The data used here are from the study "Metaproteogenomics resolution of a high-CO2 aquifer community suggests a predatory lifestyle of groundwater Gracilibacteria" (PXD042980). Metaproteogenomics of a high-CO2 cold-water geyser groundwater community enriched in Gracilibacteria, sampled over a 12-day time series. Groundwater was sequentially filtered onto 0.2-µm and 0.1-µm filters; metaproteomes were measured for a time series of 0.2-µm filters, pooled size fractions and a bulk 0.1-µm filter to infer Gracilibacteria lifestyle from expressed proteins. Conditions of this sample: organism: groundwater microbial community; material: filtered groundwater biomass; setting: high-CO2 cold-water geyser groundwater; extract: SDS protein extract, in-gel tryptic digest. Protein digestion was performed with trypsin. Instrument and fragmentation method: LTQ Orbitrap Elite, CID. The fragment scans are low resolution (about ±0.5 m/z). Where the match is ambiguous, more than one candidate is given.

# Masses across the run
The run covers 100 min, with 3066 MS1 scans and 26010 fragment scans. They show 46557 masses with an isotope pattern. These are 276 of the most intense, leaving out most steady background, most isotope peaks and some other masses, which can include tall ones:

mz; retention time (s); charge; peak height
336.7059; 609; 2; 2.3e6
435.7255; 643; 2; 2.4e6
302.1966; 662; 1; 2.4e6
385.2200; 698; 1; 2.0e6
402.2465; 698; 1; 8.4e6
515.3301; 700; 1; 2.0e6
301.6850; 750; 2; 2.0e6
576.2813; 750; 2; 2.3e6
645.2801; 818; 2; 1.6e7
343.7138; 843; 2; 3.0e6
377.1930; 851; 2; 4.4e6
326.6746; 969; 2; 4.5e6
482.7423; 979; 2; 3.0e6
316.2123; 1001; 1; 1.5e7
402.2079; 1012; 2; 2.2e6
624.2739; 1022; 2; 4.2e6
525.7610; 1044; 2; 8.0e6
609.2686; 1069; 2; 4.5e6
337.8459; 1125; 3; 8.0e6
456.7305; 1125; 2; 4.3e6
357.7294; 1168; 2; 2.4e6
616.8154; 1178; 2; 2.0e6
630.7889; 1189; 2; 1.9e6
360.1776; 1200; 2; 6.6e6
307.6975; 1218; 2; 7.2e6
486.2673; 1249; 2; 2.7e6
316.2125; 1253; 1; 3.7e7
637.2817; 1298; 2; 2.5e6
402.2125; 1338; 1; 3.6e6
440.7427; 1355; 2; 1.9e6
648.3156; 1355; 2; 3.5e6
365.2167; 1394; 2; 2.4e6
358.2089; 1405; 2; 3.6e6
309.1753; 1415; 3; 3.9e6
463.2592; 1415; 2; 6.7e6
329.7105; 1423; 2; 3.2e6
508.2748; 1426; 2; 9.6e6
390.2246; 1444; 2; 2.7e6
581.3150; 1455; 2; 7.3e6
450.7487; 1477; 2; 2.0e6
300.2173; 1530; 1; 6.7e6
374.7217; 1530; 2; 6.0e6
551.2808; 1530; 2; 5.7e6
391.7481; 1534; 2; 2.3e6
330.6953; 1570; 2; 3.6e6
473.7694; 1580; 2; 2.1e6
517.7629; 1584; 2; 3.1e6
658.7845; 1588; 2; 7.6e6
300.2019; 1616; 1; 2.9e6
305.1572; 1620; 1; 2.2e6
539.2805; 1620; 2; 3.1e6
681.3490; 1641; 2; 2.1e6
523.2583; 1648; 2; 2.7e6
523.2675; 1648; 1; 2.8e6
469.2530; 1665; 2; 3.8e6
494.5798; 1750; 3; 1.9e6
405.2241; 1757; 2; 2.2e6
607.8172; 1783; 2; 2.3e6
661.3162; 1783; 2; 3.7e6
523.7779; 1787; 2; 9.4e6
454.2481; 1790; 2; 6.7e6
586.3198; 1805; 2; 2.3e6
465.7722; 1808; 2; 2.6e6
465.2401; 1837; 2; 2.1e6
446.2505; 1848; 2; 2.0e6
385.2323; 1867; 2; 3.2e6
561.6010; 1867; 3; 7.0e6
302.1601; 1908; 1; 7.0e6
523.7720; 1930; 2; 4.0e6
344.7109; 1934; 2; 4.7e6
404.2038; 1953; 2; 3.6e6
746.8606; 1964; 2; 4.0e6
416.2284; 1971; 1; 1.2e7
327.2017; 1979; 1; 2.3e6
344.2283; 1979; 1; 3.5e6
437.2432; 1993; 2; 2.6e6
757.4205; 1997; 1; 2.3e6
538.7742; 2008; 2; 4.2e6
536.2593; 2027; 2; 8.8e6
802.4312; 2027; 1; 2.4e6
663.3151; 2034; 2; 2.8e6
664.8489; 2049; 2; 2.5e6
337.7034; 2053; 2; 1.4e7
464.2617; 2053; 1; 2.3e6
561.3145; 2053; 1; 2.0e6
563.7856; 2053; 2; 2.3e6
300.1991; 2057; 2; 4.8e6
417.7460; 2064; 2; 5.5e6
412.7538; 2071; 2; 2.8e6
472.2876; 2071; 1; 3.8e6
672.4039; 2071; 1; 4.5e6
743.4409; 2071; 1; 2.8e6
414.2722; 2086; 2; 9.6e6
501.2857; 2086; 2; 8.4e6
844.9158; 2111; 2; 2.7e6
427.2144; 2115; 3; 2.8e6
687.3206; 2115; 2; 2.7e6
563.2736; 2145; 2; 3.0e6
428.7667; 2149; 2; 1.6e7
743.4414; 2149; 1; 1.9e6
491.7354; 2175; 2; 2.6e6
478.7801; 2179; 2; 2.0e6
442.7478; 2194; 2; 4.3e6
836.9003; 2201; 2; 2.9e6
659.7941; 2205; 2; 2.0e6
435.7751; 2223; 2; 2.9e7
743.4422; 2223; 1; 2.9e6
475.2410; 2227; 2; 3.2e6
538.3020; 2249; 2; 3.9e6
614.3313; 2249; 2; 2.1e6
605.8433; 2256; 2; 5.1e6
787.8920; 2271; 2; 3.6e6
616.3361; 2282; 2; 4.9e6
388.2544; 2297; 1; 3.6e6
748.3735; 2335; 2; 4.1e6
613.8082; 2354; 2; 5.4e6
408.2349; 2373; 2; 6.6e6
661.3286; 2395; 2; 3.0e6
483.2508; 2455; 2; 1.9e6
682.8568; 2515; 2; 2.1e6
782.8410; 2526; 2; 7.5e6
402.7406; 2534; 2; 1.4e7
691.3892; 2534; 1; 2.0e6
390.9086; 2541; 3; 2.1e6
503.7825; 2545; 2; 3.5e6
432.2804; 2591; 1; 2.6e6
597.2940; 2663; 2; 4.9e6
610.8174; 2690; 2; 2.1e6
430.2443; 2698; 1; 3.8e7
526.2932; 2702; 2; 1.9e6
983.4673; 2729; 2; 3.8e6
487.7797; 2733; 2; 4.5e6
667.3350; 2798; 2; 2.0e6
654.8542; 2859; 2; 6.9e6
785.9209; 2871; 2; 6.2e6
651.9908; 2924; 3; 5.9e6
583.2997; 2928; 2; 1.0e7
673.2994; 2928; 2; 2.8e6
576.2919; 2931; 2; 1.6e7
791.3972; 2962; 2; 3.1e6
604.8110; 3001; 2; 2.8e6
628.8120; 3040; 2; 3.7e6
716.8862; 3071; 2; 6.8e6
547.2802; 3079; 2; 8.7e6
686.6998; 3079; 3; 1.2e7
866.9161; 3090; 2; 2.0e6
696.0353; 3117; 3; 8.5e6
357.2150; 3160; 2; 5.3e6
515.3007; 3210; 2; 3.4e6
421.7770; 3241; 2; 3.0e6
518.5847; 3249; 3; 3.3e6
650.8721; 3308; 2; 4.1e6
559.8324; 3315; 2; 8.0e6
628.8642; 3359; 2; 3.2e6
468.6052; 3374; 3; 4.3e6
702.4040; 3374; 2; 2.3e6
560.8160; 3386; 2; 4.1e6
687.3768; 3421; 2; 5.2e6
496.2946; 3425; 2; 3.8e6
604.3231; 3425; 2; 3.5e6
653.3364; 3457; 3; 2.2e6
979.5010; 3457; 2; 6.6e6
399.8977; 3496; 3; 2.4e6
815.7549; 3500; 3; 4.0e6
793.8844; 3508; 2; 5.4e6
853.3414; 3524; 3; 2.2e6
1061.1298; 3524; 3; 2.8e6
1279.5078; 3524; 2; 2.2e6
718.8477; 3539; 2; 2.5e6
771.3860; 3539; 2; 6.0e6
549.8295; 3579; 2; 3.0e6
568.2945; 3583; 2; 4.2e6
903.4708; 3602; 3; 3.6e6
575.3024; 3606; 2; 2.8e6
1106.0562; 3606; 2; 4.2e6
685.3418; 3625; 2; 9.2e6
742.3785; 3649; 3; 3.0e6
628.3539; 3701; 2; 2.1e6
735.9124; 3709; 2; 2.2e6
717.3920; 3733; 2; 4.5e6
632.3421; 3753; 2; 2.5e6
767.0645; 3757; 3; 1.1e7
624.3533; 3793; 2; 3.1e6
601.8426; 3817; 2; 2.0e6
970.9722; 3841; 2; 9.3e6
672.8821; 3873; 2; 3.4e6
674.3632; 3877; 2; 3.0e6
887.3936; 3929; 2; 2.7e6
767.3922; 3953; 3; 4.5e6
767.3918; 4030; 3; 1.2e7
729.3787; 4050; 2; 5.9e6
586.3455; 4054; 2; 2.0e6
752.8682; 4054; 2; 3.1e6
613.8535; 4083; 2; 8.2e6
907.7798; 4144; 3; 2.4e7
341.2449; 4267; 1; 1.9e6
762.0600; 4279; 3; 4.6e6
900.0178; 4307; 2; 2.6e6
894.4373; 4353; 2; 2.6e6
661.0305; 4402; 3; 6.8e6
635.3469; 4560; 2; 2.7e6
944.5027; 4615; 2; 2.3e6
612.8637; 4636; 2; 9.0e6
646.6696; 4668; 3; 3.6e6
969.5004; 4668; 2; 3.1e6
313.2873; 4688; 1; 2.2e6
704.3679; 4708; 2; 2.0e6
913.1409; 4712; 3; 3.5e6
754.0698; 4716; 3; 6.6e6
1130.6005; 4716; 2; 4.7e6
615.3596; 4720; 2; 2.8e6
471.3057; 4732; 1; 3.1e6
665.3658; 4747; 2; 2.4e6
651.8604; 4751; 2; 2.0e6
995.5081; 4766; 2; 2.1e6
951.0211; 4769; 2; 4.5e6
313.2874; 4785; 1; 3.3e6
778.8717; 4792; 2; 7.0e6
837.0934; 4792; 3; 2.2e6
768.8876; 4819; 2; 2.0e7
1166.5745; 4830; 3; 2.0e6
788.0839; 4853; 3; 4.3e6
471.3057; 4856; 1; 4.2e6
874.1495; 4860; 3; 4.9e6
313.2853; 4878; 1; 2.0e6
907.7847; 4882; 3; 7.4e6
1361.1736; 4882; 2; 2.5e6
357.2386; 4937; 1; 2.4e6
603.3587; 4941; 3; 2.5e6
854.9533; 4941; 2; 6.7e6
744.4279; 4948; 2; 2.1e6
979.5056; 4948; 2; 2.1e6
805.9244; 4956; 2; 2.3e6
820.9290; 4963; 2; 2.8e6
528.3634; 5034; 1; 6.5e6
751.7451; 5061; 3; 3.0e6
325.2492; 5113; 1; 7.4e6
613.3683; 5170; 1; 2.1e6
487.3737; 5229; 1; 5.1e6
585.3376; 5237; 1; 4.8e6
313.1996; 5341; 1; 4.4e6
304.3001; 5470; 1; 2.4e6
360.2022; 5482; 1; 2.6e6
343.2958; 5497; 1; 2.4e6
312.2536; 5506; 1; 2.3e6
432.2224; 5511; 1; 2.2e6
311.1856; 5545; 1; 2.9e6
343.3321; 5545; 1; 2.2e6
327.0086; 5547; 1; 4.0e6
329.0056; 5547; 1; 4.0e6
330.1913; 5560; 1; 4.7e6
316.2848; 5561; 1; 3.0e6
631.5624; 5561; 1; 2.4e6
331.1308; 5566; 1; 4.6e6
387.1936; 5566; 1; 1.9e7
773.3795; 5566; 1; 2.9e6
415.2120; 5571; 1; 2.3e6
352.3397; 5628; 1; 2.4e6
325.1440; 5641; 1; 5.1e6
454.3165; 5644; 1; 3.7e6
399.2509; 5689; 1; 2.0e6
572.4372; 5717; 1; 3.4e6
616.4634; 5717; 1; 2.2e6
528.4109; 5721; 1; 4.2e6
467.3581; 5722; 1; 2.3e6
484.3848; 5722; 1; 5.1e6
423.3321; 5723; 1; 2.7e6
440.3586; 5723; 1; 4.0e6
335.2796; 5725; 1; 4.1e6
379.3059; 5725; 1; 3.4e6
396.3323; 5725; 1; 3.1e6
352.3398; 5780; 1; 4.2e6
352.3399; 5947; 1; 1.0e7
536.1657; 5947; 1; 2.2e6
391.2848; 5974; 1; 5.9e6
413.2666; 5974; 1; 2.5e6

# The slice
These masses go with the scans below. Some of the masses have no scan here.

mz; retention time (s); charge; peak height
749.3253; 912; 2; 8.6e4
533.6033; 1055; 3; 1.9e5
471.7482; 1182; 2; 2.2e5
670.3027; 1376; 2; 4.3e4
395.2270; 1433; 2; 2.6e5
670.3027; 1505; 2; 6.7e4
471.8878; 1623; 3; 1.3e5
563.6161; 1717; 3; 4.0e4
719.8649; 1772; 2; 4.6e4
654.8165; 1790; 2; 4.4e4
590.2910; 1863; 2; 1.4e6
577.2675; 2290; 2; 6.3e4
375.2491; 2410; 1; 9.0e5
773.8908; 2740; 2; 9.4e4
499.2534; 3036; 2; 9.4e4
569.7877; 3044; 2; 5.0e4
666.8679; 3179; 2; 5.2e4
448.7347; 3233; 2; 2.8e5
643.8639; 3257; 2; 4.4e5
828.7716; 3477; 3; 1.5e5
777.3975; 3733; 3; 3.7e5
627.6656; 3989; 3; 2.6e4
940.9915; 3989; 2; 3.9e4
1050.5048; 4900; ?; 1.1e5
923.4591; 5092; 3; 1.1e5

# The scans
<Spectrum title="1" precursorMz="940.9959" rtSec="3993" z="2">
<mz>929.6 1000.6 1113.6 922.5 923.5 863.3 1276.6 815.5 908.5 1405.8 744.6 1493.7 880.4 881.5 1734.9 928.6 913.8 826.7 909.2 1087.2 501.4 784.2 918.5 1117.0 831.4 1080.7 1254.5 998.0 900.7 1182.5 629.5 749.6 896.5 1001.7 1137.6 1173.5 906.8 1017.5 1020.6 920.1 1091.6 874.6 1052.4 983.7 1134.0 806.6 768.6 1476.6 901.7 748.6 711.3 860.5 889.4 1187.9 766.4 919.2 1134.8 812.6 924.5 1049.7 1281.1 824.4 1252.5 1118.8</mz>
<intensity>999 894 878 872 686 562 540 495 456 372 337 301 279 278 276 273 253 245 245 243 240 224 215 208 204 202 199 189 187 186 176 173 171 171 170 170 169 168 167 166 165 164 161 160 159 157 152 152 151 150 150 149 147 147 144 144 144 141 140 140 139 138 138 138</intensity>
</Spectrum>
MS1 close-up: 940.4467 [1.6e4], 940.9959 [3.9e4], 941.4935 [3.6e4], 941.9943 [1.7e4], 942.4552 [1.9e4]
Peak assignments:
* 501.4 = y4
* 629.5 = y5 +Q
* 744.6 = y6 +D
* 815.5 = y7 +A
* 929.6 = y8 +N
* 1000.6 = y9 +A
* 1113.6 = y10 +L
* 1276.6 = y11 +Y
* 1405.8 = y12 +E
* 1137.6 = b11
* 1252.5 = b12 +D
* 1493.7 = b14 +QI
* 1734.9 = b16 +QI
* 1001.7 = y9 M+1
First choice: FGVTAEYLANADQIQIK
Match confidence: good
Lower-ranked matches: none

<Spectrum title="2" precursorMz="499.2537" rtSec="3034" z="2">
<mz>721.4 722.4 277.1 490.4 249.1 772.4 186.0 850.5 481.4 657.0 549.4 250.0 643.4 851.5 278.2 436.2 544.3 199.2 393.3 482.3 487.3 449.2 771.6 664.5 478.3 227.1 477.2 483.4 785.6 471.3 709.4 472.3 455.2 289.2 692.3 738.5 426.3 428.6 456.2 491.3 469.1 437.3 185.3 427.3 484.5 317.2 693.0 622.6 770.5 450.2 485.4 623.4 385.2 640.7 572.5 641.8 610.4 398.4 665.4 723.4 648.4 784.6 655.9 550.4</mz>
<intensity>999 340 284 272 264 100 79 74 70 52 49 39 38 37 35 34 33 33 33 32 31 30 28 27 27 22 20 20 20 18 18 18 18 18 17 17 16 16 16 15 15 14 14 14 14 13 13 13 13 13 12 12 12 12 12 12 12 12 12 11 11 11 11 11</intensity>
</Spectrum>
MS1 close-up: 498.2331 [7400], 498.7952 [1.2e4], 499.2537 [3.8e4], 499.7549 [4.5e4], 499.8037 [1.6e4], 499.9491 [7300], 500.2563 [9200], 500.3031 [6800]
Peak assignments:
* 436.2 = y4
* 549.4 = y5 +L
* 664.5 = y6 +D
* 721.4 = y7 +G
* 850.5 = y8 +E
* 277.1 = b2 +FE
* 449.2 = b4 +GD
* 544.3 = b5-H2O
* 249.1 = a2
* 490.4 = parent-H2O 2+
* 550.4 = y5 M+1
* 665.4 = y6 M+1
* 722.4 = y7 M+1
First choice: FEGDLFAAK
Match confidence: firm
Lower-ranked matches: none

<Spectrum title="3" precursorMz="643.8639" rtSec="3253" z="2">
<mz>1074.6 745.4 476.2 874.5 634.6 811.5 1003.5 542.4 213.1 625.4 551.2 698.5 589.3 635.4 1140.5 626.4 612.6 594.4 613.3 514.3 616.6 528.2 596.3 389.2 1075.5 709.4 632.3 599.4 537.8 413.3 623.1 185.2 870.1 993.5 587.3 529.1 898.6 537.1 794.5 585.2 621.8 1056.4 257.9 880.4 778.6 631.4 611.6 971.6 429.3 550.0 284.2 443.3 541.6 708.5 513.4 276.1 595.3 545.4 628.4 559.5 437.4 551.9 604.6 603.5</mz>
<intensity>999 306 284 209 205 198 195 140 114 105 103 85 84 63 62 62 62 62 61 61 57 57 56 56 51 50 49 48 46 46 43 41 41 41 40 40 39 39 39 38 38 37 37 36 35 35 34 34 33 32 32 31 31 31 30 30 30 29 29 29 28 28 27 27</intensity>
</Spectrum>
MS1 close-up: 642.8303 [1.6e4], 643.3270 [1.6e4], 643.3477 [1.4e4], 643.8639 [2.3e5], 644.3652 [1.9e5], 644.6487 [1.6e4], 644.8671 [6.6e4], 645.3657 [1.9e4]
Peak assignments:
* 276.1 = y2 +EK
* 389.2 = y3 +L
* 476.2 = y4 +S
* 589.3 = y5 +L
* 745.4 = y7 +VG
* 874.5 = y8 +E
* 1003.5 = y9 +E
* 1074.6 = y10 +A
* 537.8 = y10 2+
* 594.4 = y11 2+ +I
* 213.1 = b2 +VI
* 284.2 = b3 +A
* 413.3 = b4 +E
* 542.4 = b5 +E
* 698.5 = b7 +VG
* 811.5 = b8 +L
* 898.6 = b9 +S
* 628.4 = y6-H2O
* 880.4 = b9-H2O
* 993.5 = b10-H2O
* 185.2 = a2
* 514.3 = a5
* 613.3 = a6
* 634.6 = parent-H2O 2+
* 1075.5 = y10 M+1
First choice: VIAEEVGLSLEK
Match confidence: firm
Lower-ranked matches: none

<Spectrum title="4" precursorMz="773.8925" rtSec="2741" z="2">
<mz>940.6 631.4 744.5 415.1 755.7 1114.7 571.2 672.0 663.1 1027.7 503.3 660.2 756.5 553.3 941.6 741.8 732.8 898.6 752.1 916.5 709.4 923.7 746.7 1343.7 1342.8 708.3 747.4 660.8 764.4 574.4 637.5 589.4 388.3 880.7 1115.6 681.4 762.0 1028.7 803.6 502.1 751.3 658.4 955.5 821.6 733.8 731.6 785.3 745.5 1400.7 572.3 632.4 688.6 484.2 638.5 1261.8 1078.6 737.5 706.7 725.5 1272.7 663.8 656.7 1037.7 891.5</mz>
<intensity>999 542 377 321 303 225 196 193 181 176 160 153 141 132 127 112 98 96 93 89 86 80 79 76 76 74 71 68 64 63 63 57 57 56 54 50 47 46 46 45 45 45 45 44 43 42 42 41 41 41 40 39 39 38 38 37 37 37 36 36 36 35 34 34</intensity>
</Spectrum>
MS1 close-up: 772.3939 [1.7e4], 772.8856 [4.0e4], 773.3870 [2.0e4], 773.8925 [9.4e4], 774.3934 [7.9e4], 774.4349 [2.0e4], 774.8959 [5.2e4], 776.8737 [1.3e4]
Peak assignments:
* 388.3 = y3 +LQK
* 503.3 = y4 +D
* 574.4 = y5 +A
* 631.4 = y6 +G
* 744.5 = y7 +L
* 940.6 = y9 +PV
* 1027.7 = y10 +S
* 1114.7 = y11 +S
* 1261.8 = y12 +M(+15.99)
* 709.4 = y14 2+ +GV
* 916.5 = b9
* 1272.7 = b13
* 1342.8 = y13-H2O
* 1343.7 = y13-NH3
* 672.0 = y13-H2O 2+
* 415.1 = b4-H2O
* 589.4 = b6-H2O
* 785.3 = b8-H2O
* 898.6 = b9-H2O
* 955.5 = b10-H2O
* 632.4 = y6 M+1
* 745.5 = y7 M+1
* 941.6 = y9 M+1
* 1028.7 = y10 M+1
* 1115.6 = y11 M+1
First choice: EGVM(+15.99)SSPVLGADLQK
Match confidence: firm
Lower-ranked matches: none

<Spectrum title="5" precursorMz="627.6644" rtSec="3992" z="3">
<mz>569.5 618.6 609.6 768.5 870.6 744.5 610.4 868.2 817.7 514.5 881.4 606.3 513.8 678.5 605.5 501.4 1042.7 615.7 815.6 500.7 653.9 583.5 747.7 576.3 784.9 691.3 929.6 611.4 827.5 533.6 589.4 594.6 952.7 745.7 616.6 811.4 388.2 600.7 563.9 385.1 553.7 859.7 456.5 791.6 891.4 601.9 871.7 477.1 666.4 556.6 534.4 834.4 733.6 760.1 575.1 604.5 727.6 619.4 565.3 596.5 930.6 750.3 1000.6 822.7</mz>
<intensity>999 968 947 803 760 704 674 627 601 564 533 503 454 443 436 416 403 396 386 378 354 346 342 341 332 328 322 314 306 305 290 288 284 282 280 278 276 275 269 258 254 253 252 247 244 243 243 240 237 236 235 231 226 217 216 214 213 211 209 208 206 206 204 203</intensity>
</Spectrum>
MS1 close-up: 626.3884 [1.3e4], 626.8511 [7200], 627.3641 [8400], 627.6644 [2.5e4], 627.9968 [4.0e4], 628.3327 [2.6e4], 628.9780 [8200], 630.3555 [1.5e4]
Same neutral mass as scan 1, in a different charge state and at about the same time. Recurring here: that scan's y4, y6, y7, y8 and y9.
Peak assignments:
* 501.4 = y4
* 744.5 = y6 +DQ
* 815.6 = y7 +A
* 929.6 = y8 +N
* 1000.6 = y9 +A
* 605.5 = b6
* 768.5 = b7 +Y
* 952.7 = b9 +LA
* 477.1 = b9 2+
* 569.5 = b11 2+ +NA
* 691.3 = b13 2+ +DQ
* 747.7 = b14 2+ +I
* 868.2 = b16 2+ +QI
* 456.5 = y8-H2O 2+
* 388.2 = y3 or b4-NH3
* 745.7 = y6 M+1
* 930.6 = y8 M+1
First choice: FGVTAEYLANADQIQIK
Match confidence: firm
Lower-ranked matches: none

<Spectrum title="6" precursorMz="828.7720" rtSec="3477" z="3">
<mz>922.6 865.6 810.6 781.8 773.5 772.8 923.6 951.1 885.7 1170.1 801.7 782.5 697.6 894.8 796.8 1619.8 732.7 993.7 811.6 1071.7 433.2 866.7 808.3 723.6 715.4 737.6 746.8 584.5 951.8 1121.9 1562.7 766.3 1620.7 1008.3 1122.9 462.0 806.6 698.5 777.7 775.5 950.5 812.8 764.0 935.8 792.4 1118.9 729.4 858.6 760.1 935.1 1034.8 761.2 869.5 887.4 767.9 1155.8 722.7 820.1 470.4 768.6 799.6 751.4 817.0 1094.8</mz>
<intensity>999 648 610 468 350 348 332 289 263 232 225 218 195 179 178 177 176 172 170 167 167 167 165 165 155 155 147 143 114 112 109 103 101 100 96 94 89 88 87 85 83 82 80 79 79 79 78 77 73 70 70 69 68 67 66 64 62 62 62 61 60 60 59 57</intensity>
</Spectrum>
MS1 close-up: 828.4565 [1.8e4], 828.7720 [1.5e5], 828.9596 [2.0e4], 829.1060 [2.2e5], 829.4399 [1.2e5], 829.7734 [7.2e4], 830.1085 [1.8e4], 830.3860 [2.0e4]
Peak assignments:
* 470.4 = y4
* 584.5 = y5 +N
* 697.6 = y6 +I
* 768.6 = y7 +A
* 865.6 = y8 +P
* 433.2 = y8 2+
* 922.6 = y9 +G
* 462.0 = y9 2+
* 993.7 = y10 +A
* 1094.8 = y11 +T
* 799.6 = y15 2+
* 935.1 = y18 2+ +VGD
* 1071.7 = y21 2+ +GDT
* 715.4 = b8
* 887.4 = b10 +GD
* 746.8 = b15 2+
* 1562.7 = b16 +A
* 1619.8 = b17 +G
* 810.6 = b17 2+
* 894.8 = b19 2+ +PA
* 951.1 = b20 2+ +I
* 1008.3 = b21 2+ +N
* 869.5 = b10-H2O
* 737.6 = b15-H2O 2+
* 772.8 = b16-H2O 2+
* 781.8 = y23 3+ or b16 2+
* 885.7 = y17 2+ or b19-H2O 2+
* 698.5 = y6 M+1
* 866.7 = y8 M+1
* 923.6 = y9 M+1
* 1620.7 = b17 M+1
First choice: AAVTGDTVGDPYKDTAGPAINPLIK
Match confidence: firm
Lower-ranked matches: none

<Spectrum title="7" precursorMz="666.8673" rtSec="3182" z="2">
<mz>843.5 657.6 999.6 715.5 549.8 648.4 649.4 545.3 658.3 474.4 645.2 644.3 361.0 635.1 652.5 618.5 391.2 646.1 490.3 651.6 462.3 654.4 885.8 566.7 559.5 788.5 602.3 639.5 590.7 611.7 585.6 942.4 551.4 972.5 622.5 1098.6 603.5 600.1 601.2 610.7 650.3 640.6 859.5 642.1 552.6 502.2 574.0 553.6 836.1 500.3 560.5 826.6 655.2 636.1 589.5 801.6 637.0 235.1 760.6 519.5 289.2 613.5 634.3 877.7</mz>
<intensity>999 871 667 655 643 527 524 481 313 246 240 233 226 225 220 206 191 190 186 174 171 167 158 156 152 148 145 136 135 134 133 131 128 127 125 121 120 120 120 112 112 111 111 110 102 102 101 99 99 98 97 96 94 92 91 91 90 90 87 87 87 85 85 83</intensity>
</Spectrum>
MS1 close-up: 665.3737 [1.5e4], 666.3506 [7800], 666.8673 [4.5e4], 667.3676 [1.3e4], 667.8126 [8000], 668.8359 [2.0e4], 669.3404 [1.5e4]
Peak assignments:
* 361.0 = y3 +GER
* 474.4 = y4 +I
* 545.3 = y5 +A
* 715.5 = y7 +GL
* 843.5 = y8 +Q
* 942.4 = y9 +V
* 999.6 = y10 +G
* 500.3 = y10 2+
* 1098.6 = y11 +V
* 549.8 = y11 2+
* 235.1 = b2 +FS
* 391.2 = b4 +VG
* 490.3 = b5 +V
* 618.5 = b6 +Q
* 788.5 = b8 +GL
* 859.5 = b9 +A
* 972.5 = b10 +I
* 601.2 = b6-NH3
* 462.3 = a5
* 657.6 = parent-H2O 2+
First choice: FSVGVQGLAIGER
Match confidence: firm
Lower-ranked matches: none

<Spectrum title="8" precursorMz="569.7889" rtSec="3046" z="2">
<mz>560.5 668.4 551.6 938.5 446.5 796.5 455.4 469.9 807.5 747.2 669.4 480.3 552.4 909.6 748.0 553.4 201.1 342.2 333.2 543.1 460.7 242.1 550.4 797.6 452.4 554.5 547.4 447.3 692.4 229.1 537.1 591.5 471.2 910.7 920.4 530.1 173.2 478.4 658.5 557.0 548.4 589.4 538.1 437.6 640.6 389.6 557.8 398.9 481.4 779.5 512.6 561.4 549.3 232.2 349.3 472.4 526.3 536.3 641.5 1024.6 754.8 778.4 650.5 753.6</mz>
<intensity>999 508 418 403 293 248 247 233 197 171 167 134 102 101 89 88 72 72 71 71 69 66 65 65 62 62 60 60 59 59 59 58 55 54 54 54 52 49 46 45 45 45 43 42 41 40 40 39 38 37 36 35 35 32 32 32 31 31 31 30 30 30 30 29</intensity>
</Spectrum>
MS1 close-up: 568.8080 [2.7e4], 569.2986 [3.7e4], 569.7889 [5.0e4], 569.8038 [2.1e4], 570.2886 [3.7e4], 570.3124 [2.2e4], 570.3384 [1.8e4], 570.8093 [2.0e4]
Peak assignments: none
First choice: unassigned

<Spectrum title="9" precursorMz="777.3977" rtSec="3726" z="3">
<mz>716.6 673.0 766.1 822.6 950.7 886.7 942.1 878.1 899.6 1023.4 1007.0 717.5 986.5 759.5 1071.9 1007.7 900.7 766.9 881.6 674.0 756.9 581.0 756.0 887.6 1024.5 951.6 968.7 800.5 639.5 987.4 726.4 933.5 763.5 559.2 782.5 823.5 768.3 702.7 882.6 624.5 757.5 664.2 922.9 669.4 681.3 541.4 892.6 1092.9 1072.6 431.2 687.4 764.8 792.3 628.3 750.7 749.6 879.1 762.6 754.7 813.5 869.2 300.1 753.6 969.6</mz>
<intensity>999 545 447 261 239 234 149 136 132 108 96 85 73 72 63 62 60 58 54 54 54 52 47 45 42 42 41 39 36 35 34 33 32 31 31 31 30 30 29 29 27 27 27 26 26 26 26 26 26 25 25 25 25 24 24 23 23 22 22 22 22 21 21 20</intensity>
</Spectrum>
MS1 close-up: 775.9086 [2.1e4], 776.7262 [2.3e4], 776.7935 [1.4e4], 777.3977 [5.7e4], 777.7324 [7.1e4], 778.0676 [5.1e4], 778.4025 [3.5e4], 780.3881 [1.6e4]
Peak assignments:
* 639.5 = y5
* 726.4 = y6 +S
* 1023.4 = y9 +PLS
* 673.0 = y12 2+ +PSH
* 716.6 = y13 2+ +S
* 766.1 = y14 2+ +V
* 822.6 = y15 2+ +L
* 886.7 = y16 2+ +Q
* 950.7 = y17 2+ +Q
* 1007.0 = y18 2+ +L
* 431.2 = b4
* 559.2 = b5 +Q
* 687.4 = b6 +Q
* 800.5 = b7 +L
* 899.6 = b8 +V
* 986.5 = b9 +S
* 759.5 = b14 2+
* 300.1 = b3-H2O
* 900.7 = b8 M+1
* 987.4 = b9 M+1
* 1024.5 = y9 M+1
First choice: TSELQQLVSPSHPLSSPGYFR
Match confidence: firm
Lower-ranked matches: none

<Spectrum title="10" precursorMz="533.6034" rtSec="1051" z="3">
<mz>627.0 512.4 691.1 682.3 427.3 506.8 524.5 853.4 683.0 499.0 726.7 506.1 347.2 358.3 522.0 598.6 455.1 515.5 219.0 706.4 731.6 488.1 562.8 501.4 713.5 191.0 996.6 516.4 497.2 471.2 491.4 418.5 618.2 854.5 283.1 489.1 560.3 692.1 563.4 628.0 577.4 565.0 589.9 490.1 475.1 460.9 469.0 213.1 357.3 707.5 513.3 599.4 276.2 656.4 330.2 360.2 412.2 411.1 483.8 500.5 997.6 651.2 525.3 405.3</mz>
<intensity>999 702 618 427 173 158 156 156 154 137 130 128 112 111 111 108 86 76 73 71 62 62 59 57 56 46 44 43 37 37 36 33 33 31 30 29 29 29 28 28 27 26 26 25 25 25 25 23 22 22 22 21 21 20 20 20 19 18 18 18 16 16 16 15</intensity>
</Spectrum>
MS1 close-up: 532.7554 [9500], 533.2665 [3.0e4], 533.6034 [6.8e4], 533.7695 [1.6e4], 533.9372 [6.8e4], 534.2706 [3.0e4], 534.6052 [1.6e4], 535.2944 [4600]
Peak assignments:
* 358.3 = y4
* 656.4 = y7 +GQL
* 713.5 = y8 +G
* 357.3 = y8 2+
* 996.6 = y11 +PGE
* 499.0 = y11 2+
* 562.8 = y12 2+ +K
* 598.6 = y13 2+ +A
* 627.0 = y14 2+ +G
* 691.1 = y15 2+ +Q
* 726.7 = y16 2+ +A
* 219.0 = b2 +M(+15.99)A
* 347.2 = b3 +Q
* 475.1 = b5 +GA
* 565.0 = b12 2+
* 455.1 = y15-H2O 3+
* 330.2 = b3-NH3
* 682.3 = b7-H2O or y15-H2O 2+
* 997.6 = y11 M+1
First choice: M(+15.99)AQGAKPGEGGQLPGGK
Match confidence: firm
Lower-ranked matches: none

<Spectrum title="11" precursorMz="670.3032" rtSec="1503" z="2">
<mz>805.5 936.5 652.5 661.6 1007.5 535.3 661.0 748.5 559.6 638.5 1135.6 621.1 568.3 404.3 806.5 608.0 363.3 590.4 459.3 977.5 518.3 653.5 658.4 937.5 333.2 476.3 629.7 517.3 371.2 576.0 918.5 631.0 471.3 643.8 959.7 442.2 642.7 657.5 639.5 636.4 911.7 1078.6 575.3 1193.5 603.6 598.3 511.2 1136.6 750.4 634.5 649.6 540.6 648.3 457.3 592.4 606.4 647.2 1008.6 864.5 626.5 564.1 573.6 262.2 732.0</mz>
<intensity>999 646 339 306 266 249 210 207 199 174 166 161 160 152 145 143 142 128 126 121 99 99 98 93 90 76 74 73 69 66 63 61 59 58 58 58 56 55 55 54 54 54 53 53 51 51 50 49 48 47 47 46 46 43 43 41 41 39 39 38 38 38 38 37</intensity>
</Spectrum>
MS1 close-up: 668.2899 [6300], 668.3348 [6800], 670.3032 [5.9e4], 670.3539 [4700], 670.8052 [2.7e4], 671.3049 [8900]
Peak assignments:
* 262.2 = y2 +DK
* 363.3 = y3 +T
* 476.3 = y4 +L
* 590.4 = y5 +N
* 748.5 = y7 +SA
* 805.5 = y8 +G
* 936.5 = y9 +M
* 1007.5 = y10 +A
* 1135.6 = y11 +Q
* 568.3 = y11 2+
* 333.2 = b3 +GM(+15.99)Q
* 404.3 = b4 +A
* 535.3 = b5 +M
* 592.4 = b6 +G
* 750.4 = b8 +SA
* 864.5 = b9 +N
* 977.5 = b10 +L
* 1078.6 = b11 +T
* 1193.5 = b12 +D
* 459.3 = y4-NH3
* 918.5 = y9-H2O
* 559.6 = y11-H2O 2+
* 517.3 = b5-H2O
* 518.3 = b5-NH3
* 575.3 = b6-NH3
* 661.6 = parent-H2O 2+
* 806.5 = y8 M+1
* 937.5 = y9 M+1
* 1008.6 = y10 M+1
* 1136.6 = y11 M+1
First choice: GM(+15.99)QAMGSANLTDK
Match confidence: firm
Lower-ranked matches: none

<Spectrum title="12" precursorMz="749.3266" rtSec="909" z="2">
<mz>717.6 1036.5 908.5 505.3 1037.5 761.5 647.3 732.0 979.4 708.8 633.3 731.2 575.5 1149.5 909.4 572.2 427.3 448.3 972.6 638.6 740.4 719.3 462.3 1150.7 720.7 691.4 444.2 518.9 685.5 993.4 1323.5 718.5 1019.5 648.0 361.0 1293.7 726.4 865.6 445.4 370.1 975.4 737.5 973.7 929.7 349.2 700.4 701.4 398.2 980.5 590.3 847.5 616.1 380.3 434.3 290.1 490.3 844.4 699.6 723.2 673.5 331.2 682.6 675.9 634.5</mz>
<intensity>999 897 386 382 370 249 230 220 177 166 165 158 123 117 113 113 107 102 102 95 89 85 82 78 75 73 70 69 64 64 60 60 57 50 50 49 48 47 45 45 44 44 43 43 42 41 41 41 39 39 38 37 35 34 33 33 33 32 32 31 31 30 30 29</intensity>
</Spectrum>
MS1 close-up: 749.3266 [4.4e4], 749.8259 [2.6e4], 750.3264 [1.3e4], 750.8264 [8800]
Peak assignments:
* 290.1 = y2 +DR
* 448.3 = y4 +SA
* 505.3 = y5 +G
* 633.3 = y6 +Q
* 761.5 = y7 +Q
* 908.5 = y8 +M(+15.99)
* 979.4 = y9 +A
* 490.3 = y9 2+
* 1036.5 = y10 +G
* 518.9 = y10 2+
* 1149.5 = y11 +I
* 575.5 = y11 2+
* 1293.7 = y13 +GS
* 647.3 = y13 2+
* 349.2 = b4
* 462.3 = b5 +I
* 590.3 = b7 +GA
* 993.4 = b10 +M(+15.99)QQ
* 1323.5 = b14
* 1019.5 = y10-NH3
* 331.2 = b4-H2O
* 444.2 = b5-H2O
* 572.2 = b7-H2O
* 719.3 = b8-H2O
* 847.5 = b9-H2O
* 975.4 = b10-H2O
* 434.3 = a5
* 740.4 = parent-H2O 2+
* 634.5 = y6 M+1
* 909.4 = y8 M+1
* 980.5 = y9 M+1
* 1037.5 = y10 M+1
First choice: GM(+15.99)GSIGAM(+15.99)QQGSADR
Match confidence: firm
Lower-ranked matches: none

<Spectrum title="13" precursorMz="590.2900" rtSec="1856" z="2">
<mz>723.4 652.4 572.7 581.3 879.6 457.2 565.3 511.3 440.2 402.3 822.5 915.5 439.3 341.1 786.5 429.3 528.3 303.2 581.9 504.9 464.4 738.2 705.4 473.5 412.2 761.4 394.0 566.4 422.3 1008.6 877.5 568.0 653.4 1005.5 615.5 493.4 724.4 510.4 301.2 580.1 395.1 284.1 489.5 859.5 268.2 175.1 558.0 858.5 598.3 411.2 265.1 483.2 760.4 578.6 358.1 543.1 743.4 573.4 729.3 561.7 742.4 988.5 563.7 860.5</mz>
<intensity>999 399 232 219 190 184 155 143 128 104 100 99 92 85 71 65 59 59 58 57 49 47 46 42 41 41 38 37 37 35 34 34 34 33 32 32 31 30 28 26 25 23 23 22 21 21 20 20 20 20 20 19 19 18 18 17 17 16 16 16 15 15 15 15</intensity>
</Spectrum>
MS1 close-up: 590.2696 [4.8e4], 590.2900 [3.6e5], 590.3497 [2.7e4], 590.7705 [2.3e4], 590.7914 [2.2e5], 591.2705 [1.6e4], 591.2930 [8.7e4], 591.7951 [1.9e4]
Peak assignments:
* 175.1 = y1 +R
* 303.2 = y2 +Q
* 402.3 = y3 +V
* 565.3 = y4 +Y
* 652.4 = y5 +S
* 723.4 = y6 +A
* 822.5 = y7 +V
* 879.6 = y8 +G
* 1008.6 = y9 +E
* 504.9 = y9 2+
* 301.2 = b3 +GNE
* 358.1 = b4 +G
* 457.2 = b5 +V
* 528.3 = b6 +A
* 877.5 = b9 +SYV
* 1005.5 = b10 +Q
* 705.4 = y6-H2O
* 284.1 = b3-NH3
* 341.1 = b4-NH3
* 439.3 = b5-H2O
* 440.2 = b5-NH3
* 510.4 = b6-H2O
* 511.3 = b6-NH3
* 598.3 = b7-NH3
* 760.4 = b8-H2O
* 761.4 = b8-NH3
* 859.5 = b9-H2O
* 581.3 = parent-H2O 2+
* 566.4 = y4 M+1
* 653.4 = y5 M+1
* 724.4 = y6 M+1
First choice: GNEGVASYVQR
Match confidence: firm
Lower-ranked matches: none

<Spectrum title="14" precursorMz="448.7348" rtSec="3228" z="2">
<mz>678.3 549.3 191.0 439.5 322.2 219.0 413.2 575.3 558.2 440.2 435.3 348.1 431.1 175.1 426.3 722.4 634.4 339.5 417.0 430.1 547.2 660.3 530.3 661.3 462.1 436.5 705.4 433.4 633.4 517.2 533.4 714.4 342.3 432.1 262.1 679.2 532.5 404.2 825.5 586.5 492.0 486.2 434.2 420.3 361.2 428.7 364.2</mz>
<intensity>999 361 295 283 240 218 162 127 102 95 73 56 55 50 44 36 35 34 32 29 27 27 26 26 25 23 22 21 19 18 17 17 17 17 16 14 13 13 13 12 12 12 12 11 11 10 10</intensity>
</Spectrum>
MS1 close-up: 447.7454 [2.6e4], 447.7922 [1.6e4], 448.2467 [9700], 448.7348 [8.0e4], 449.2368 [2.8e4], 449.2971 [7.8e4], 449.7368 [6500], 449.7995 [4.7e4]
Peak assignments:
* 175.1 = y1 +R
* 322.2 = y2 +F
* 435.3 = y3 +I
* 549.3 = y4 +N
* 678.3 = y5 +E
* 413.2 = y6 2+ +F
* 219.0 = b2 +AF
* 348.1 = b3 +E
* 462.1 = b4 +N
* 575.3 = b5 +I
* 722.4 = b6 +F
* 660.3 = y5-H2O
* 558.2 = b5-NH3
* 705.4 = b6-NH3
* 191.0 = a2
* 547.2 = a5
* 439.5 = parent-H2O 2+
* 679.2 = y5 M+1
First choice: AFENIFR
Match confidence: firm
Lower-ranked matches: none

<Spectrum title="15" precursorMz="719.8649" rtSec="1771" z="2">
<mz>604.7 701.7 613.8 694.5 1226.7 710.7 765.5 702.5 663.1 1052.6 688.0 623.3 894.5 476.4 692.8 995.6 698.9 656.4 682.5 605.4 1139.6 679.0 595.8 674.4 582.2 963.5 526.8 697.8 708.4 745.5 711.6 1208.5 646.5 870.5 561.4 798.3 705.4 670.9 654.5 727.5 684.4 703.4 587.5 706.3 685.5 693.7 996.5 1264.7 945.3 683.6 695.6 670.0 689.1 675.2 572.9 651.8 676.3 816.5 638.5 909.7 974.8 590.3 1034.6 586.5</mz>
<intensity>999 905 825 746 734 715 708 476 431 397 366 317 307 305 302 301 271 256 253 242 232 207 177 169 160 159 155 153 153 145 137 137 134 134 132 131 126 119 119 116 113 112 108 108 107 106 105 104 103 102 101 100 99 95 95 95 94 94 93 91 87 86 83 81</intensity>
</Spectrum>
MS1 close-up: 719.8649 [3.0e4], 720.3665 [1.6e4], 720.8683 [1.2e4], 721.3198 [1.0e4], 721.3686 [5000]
Peak assignments:
* 476.4 = y4
* 623.3 = y5 +M(+15.99)
* 694.5 = y6 +A
* 765.5 = y7 +A
* 894.5 = y8 +E
* 995.6 = y9 +T
* 1052.6 = y10 +G
* 526.8 = y10 2+
* 1139.6 = y11 +S
* 1226.7 = y12 +S
* 613.8 = y12 2+
* 674.4 = b7
* 745.5 = b8 +A
* 816.5 = b9 +A
* 963.5 = b10 +M(+15.99)
* 1264.7 = b13 +STI
* 605.4 = y5-H2O
* 656.4 = b7-H2O
* 727.5 = b8-H2O
* 710.7 = parent-H2O 2+
* 675.2 = b7 M+1
* 695.6 = y6 M+1
* 996.5 = y9 M+1
First choice: LVSSGTEAAM(+15.99)STIR
Match confidence: good
Lower-ranked matches: none

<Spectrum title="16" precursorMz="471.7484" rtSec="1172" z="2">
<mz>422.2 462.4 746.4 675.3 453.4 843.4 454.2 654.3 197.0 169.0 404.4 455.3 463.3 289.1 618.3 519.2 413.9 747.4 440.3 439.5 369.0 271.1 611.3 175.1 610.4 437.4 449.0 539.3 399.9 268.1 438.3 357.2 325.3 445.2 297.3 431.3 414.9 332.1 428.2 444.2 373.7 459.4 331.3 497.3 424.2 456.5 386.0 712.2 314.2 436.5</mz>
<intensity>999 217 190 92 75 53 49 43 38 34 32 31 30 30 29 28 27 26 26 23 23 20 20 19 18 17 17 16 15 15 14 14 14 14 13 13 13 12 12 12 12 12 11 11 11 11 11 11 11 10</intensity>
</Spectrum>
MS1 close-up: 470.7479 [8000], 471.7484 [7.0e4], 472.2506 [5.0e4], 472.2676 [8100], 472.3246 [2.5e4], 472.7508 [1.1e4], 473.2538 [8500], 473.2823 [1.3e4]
Peak assignments:
* 289.1 = y3 +AAK
* 404.4 = y4 +D
* 519.2 = y5 +D
* 618.3 = y6 +V
* 675.3 = y7 +G
* 746.4 = y8 +A
* 843.4 = y9 +P
* 422.2 = y9 2+
* 197.0 = b2 +VP
* 654.3 = b7
* 271.1 = y3-H2O
* 169.0 = a2
* 462.4 = parent-H2O 2+
* 747.4 = y8 M+1
First choice: VPAGVDDAAK
Match confidence: firm
Lower-ranked matches: none

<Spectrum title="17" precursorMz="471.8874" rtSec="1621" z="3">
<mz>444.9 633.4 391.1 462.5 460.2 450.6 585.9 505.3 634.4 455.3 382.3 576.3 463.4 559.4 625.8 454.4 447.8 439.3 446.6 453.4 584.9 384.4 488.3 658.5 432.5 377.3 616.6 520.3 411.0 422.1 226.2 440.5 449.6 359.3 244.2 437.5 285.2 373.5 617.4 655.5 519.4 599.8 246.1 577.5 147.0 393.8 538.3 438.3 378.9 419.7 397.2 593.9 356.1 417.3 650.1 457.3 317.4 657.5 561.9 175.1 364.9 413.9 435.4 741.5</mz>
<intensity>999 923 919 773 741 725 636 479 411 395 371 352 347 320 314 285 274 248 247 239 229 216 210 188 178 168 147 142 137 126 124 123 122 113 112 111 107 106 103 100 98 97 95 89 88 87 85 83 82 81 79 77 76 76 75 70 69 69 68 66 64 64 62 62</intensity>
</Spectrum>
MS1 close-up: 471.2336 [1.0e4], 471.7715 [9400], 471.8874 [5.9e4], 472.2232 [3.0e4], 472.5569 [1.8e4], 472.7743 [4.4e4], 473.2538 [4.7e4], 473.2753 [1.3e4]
Peak assignments:
* 147.0 = y1 +K
* 246.1 = y2 +V
* 377.3 = y3 +M
* 505.3 = y4 +Q
* 576.3 = y5 +A
* 633.4 = y6 +G
* 317.4 = y6 2+
* 447.8 = y8 2+ +NM(+15.99)
* 585.9 = y10 2+ +FE
* 650.1 = y11 2+ +K
* 244.2 = b2 +DK
* 520.3 = b4 +FE
* 419.7 = b7 2+ +NM(+15.99)G
* 455.3 = b8 2+ +A
* 519.4 = b9 2+ +Q
* 584.9 = b10 2+ +M
* 359.3 = y3-H2O
* 226.2 = b2-H2O
* 577.5 = y5 M+1
First choice: DKFENM(+15.99)GAQMVK
Match confidence: firm
Lower-ranked matches: none

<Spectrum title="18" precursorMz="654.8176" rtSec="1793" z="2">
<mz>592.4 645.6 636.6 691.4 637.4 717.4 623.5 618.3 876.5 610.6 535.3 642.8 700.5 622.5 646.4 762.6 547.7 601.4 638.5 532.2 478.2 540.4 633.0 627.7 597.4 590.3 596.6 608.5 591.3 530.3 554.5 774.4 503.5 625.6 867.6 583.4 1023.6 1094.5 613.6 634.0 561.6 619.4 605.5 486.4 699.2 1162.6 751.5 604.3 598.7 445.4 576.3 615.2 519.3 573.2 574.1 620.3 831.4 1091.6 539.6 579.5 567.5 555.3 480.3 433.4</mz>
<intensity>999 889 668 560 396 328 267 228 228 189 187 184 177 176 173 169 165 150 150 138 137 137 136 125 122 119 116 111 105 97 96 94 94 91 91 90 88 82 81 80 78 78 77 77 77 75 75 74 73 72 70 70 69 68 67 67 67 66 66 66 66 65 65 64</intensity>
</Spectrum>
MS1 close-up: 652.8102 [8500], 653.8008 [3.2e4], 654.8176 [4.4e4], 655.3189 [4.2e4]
Peak assignments:
* 478.2 = y4
* 535.3 = y5 +G
* 592.4 = y6 +G
* 691.4 = y7 +V
* 762.6 = y8 +A
* 876.5 = y9 +N
* 1023.6 = y10 +M(+15.99)
* 1094.5 = y11 +A
* 605.5 = y12 2+ +D
* 618.3 = b6
* 717.4 = b7 +V
* 774.4 = b8 +G
* 831.4 = b9 +G
* 1091.6 = b11 +PY
* 1162.6 = b12 +A
* 530.3 = b5-NH3
* 700.5 = b7-NH3
* 519.3 = a5
* 590.3 = a6
* 645.6 = parent-H2O 2+
* 619.4 = b6 M+1
First choice: VDAM(+15.99)NAVGGPYAK
Match confidence: firm
Lower-ranked matches: none

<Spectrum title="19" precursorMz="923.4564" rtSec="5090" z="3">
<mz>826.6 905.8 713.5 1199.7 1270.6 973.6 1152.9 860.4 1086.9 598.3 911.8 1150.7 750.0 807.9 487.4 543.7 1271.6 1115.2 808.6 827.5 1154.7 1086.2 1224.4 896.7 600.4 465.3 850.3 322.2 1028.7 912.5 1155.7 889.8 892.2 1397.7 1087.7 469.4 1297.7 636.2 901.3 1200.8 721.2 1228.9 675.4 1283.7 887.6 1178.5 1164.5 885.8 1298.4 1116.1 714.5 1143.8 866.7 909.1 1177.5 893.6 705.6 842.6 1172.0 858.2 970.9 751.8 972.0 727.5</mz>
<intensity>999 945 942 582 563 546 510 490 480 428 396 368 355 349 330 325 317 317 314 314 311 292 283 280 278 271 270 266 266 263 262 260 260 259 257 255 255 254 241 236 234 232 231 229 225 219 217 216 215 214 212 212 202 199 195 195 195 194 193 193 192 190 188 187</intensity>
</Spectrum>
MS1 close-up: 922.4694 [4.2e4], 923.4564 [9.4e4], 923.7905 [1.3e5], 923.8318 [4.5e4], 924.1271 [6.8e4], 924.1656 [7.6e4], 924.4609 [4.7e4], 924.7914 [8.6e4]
Peak assignments:
* 322.2 = y2 +FR
* 469.4 = y3 +F
* 598.3 = y4 +E
* 713.5 = y5 +D
* 826.6 = y6 +L
* 1154.7 = y9 +NDV
* 1283.7 = y10 +E
* 1397.7 = y11 +N
* 750.0 = y12 2+ +T
* 1152.9 = y20 2+
* 465.3 = b4
* 675.4 = b6 +PI
* 860.4 = b8 +GQ
* 973.6 = b9 +L
* 1199.7 = b11 +IL
* 1270.6 = b12 +A
* 636.2 = b12 2+
* 807.9 = b15 2+ +TNE
* 1028.7 = b19 2+
* 1086.2 = b20 2+ +D
* 1150.7 = b21 2+ +E
* 1224.4 = b22 2+ +F
* 1297.7 = b23 2+ +F
* 1143.8 = y20-H2O 2+
* 1228.9 = y22-H2O 2+
* 827.5 = y6 M+1
* 1155.7 = y9 M+1
* 1200.8 = b11 M+1
* 1271.6 = b12 M+1
First choice: M(+15.99)M(+15.99)GLPIGQLILATNENDVLDEFFR
Match confidence: firm
Lower-ranked matches: none

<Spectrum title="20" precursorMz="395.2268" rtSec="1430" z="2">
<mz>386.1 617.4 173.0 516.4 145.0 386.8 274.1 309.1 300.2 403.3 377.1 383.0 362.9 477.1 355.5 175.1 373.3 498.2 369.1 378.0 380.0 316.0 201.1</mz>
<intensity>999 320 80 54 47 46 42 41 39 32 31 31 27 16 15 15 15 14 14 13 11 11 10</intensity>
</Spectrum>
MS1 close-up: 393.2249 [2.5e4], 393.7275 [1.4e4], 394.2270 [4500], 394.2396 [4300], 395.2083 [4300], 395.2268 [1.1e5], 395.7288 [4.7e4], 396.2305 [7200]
Peak assignments:
* 403.3 = y3 +EVR
* 617.4 = y5 +TL
* 309.1 = y5 2+
* 173.0 = b2 +TA
* 300.2 = y5-H2O 2+
* 145.0 = a2
* 386.1 = parent-H2O 2+
First choice: TATLEVR
Match confidence: fair
Lower-ranked matches: none

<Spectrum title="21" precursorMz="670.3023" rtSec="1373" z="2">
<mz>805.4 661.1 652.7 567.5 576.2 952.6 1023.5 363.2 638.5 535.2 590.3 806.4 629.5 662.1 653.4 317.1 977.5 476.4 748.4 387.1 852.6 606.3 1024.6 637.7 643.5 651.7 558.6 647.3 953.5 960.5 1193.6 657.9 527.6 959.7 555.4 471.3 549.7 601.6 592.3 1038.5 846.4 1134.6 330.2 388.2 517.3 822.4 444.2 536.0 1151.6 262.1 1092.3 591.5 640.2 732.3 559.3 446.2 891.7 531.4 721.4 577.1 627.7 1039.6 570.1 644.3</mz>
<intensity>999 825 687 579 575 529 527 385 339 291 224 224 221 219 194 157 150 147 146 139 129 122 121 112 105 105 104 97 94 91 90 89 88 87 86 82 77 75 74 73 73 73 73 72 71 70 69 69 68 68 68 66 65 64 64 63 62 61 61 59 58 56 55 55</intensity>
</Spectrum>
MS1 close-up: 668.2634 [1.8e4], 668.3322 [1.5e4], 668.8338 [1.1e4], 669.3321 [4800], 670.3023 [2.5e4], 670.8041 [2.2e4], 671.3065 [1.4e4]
The same precursor as scan 11, but 2 min earlier. A modification may sit on another residue here, which would move the fragments between the two sites. Recurring here: scan 11's b10, b12, y2, y3, y4, y5, y7 and y8.
Peak assignments:
* 262.1 = y2 +DK
* 363.2 = y3 +T
* 476.4 = y4 +L
* 590.3 = y5 +N
* 748.4 = y7 +SA
* 805.4 = y8 +G
* 952.6 = y9 +M(+15.99)
* 1023.5 = y10 +A
* 1151.6 = y11 +Q
* 576.2 = y11 2+
* 317.1 = b3 +GMQ
* 388.2 = b4 +A
* 535.2 = b5 +M(+15.99)
* 592.3 = b6 +G
* 977.5 = b10
* 1193.6 = b12 +TD
* 567.5 = y11-H2O 2+
* 517.3 = b5-H2O
* 732.3 = b8-H2O
* 846.4 = b9-H2O
* 960.5 = b10-NH3
* 661.1 = parent-H2O 2+
* 536.0 = b5 M+1
* 591.5 = y5 M+1
* 806.4 = y8 M+1
* 953.5 = y9 M+1
* 1024.6 = y10 M+1
First choice: GMQAM(+15.99)GSANLTDK
Match confidence: firm
Lower-ranked matches: none

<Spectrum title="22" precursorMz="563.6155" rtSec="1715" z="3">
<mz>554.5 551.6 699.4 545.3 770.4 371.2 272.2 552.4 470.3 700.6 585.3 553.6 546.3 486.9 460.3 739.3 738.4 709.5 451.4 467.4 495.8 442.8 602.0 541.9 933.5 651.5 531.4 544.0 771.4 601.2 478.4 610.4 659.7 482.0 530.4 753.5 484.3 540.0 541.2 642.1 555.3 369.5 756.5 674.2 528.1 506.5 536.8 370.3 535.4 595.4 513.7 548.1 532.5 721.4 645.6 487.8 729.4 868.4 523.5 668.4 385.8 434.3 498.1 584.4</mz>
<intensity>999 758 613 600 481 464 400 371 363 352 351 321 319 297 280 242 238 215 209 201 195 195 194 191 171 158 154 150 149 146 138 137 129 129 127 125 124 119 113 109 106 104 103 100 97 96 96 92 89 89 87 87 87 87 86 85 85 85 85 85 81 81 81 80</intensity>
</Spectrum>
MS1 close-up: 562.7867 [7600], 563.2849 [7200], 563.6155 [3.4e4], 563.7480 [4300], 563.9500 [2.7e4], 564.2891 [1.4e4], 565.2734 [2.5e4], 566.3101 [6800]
Peak assignments:
* 272.2 = y2 +PR
* 470.3 = y4 +VV
* 585.3 = y5 +D
* 699.4 = y6 +N
* 770.4 = y7 +A
* 385.8 = y7 2+
* 933.5 = y8 +Y
* 467.4 = y8 2+
* 595.4 = y11 2+ +GQA
* 460.3 = b8 2+
* 495.8 = b9 2+ +A
* 610.4 = b11 2+ +ND
* 709.5 = b13 2+ +VV
* 738.4 = b7-H2O
* 371.2 = y3 or b3
* 700.6 = y6 M+1
* 771.4 = y7 M+1
First choice: QKNEGQAYANDVVPR
Match confidence: firm
Lower-ranked matches: none

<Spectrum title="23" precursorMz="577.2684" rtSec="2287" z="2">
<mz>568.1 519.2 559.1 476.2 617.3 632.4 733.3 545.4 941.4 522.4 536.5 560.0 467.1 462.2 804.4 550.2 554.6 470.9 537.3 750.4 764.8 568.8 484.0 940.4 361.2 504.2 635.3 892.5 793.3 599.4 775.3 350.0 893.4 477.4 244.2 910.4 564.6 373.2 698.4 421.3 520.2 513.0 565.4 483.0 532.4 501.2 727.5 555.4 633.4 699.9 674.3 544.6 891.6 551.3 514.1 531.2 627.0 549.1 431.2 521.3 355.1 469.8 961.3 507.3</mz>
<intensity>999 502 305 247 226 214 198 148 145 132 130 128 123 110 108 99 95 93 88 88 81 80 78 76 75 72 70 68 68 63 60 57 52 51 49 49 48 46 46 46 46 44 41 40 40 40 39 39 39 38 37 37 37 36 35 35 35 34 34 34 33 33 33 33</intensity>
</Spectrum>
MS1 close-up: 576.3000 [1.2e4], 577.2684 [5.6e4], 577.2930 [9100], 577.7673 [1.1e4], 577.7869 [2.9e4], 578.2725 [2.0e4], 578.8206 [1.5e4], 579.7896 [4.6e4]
Peak assignments:
* 361.2 = y2 +WR
* 462.2 = y3 +T
* 519.2 = y4 +G
* 632.4 = y5 +I
* 733.3 = y6 +T
* 804.4 = y7 +A
* 476.2 = y8 2+ +M(+15.99)
* 421.3 = b4
* 635.3 = b6 +TI
* 793.3 = b8 +GT
* 501.2 = y4-H2O
* 504.2 = b5-H2O
* 617.3 = b6-H2O
* 674.3 = b7-H2O
* 775.3 = b8-H2O
* 568.1 = parent-H2O 2+
* 520.2 = y4 M+1
* 633.4 = y5 M+1
First choice: SDM(+15.99)ATIGTWR
Match confidence: firm
Lower-ranked matches: none

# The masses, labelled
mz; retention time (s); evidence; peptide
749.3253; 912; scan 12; GM(+15.99)GSIGAM(+15.99)QQGSADR
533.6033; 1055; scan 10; M(+15.99)AQGAKPGEGGQLPGGK
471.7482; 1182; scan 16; VPAGVDDAAK
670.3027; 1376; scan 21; GMQAM(+15.99)GSANLTDK
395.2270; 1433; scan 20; TATLEVR (uncertain)
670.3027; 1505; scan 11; GM(+15.99)QAMGSANLTDK
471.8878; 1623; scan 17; DKFENM(+15.99)GAQMVK
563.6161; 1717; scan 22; QKNEGQAYANDVVPR
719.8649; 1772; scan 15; LVSSGTEAAM(+15.99)STIR
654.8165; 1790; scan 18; VDAM(+15.99)NAVGGPYAK
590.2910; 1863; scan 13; GNEGVASYVQR
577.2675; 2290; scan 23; SDM(+15.99)ATIGTWR
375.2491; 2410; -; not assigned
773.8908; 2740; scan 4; EGVM(+15.99)SSPVLGADLQK
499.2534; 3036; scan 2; FEGDLFAAK
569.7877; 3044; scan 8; not assigned
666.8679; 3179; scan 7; FSVGVQGLAIGER
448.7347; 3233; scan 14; AFENIFR
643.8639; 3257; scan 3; VIAEEVGLSLEK
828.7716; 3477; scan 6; AAVTGDTVGDPYKDTAGPAINPLIK
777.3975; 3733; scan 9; TSELQQLVSPSHPLSSPGYFR
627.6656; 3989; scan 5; FGVTAEYLANADQIQIK
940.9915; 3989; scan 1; FGVTAEYLANADQIQIK
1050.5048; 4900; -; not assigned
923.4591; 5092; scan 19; M(+15.99)M(+15.99)GLPIGQLILATNENDVLDEFFR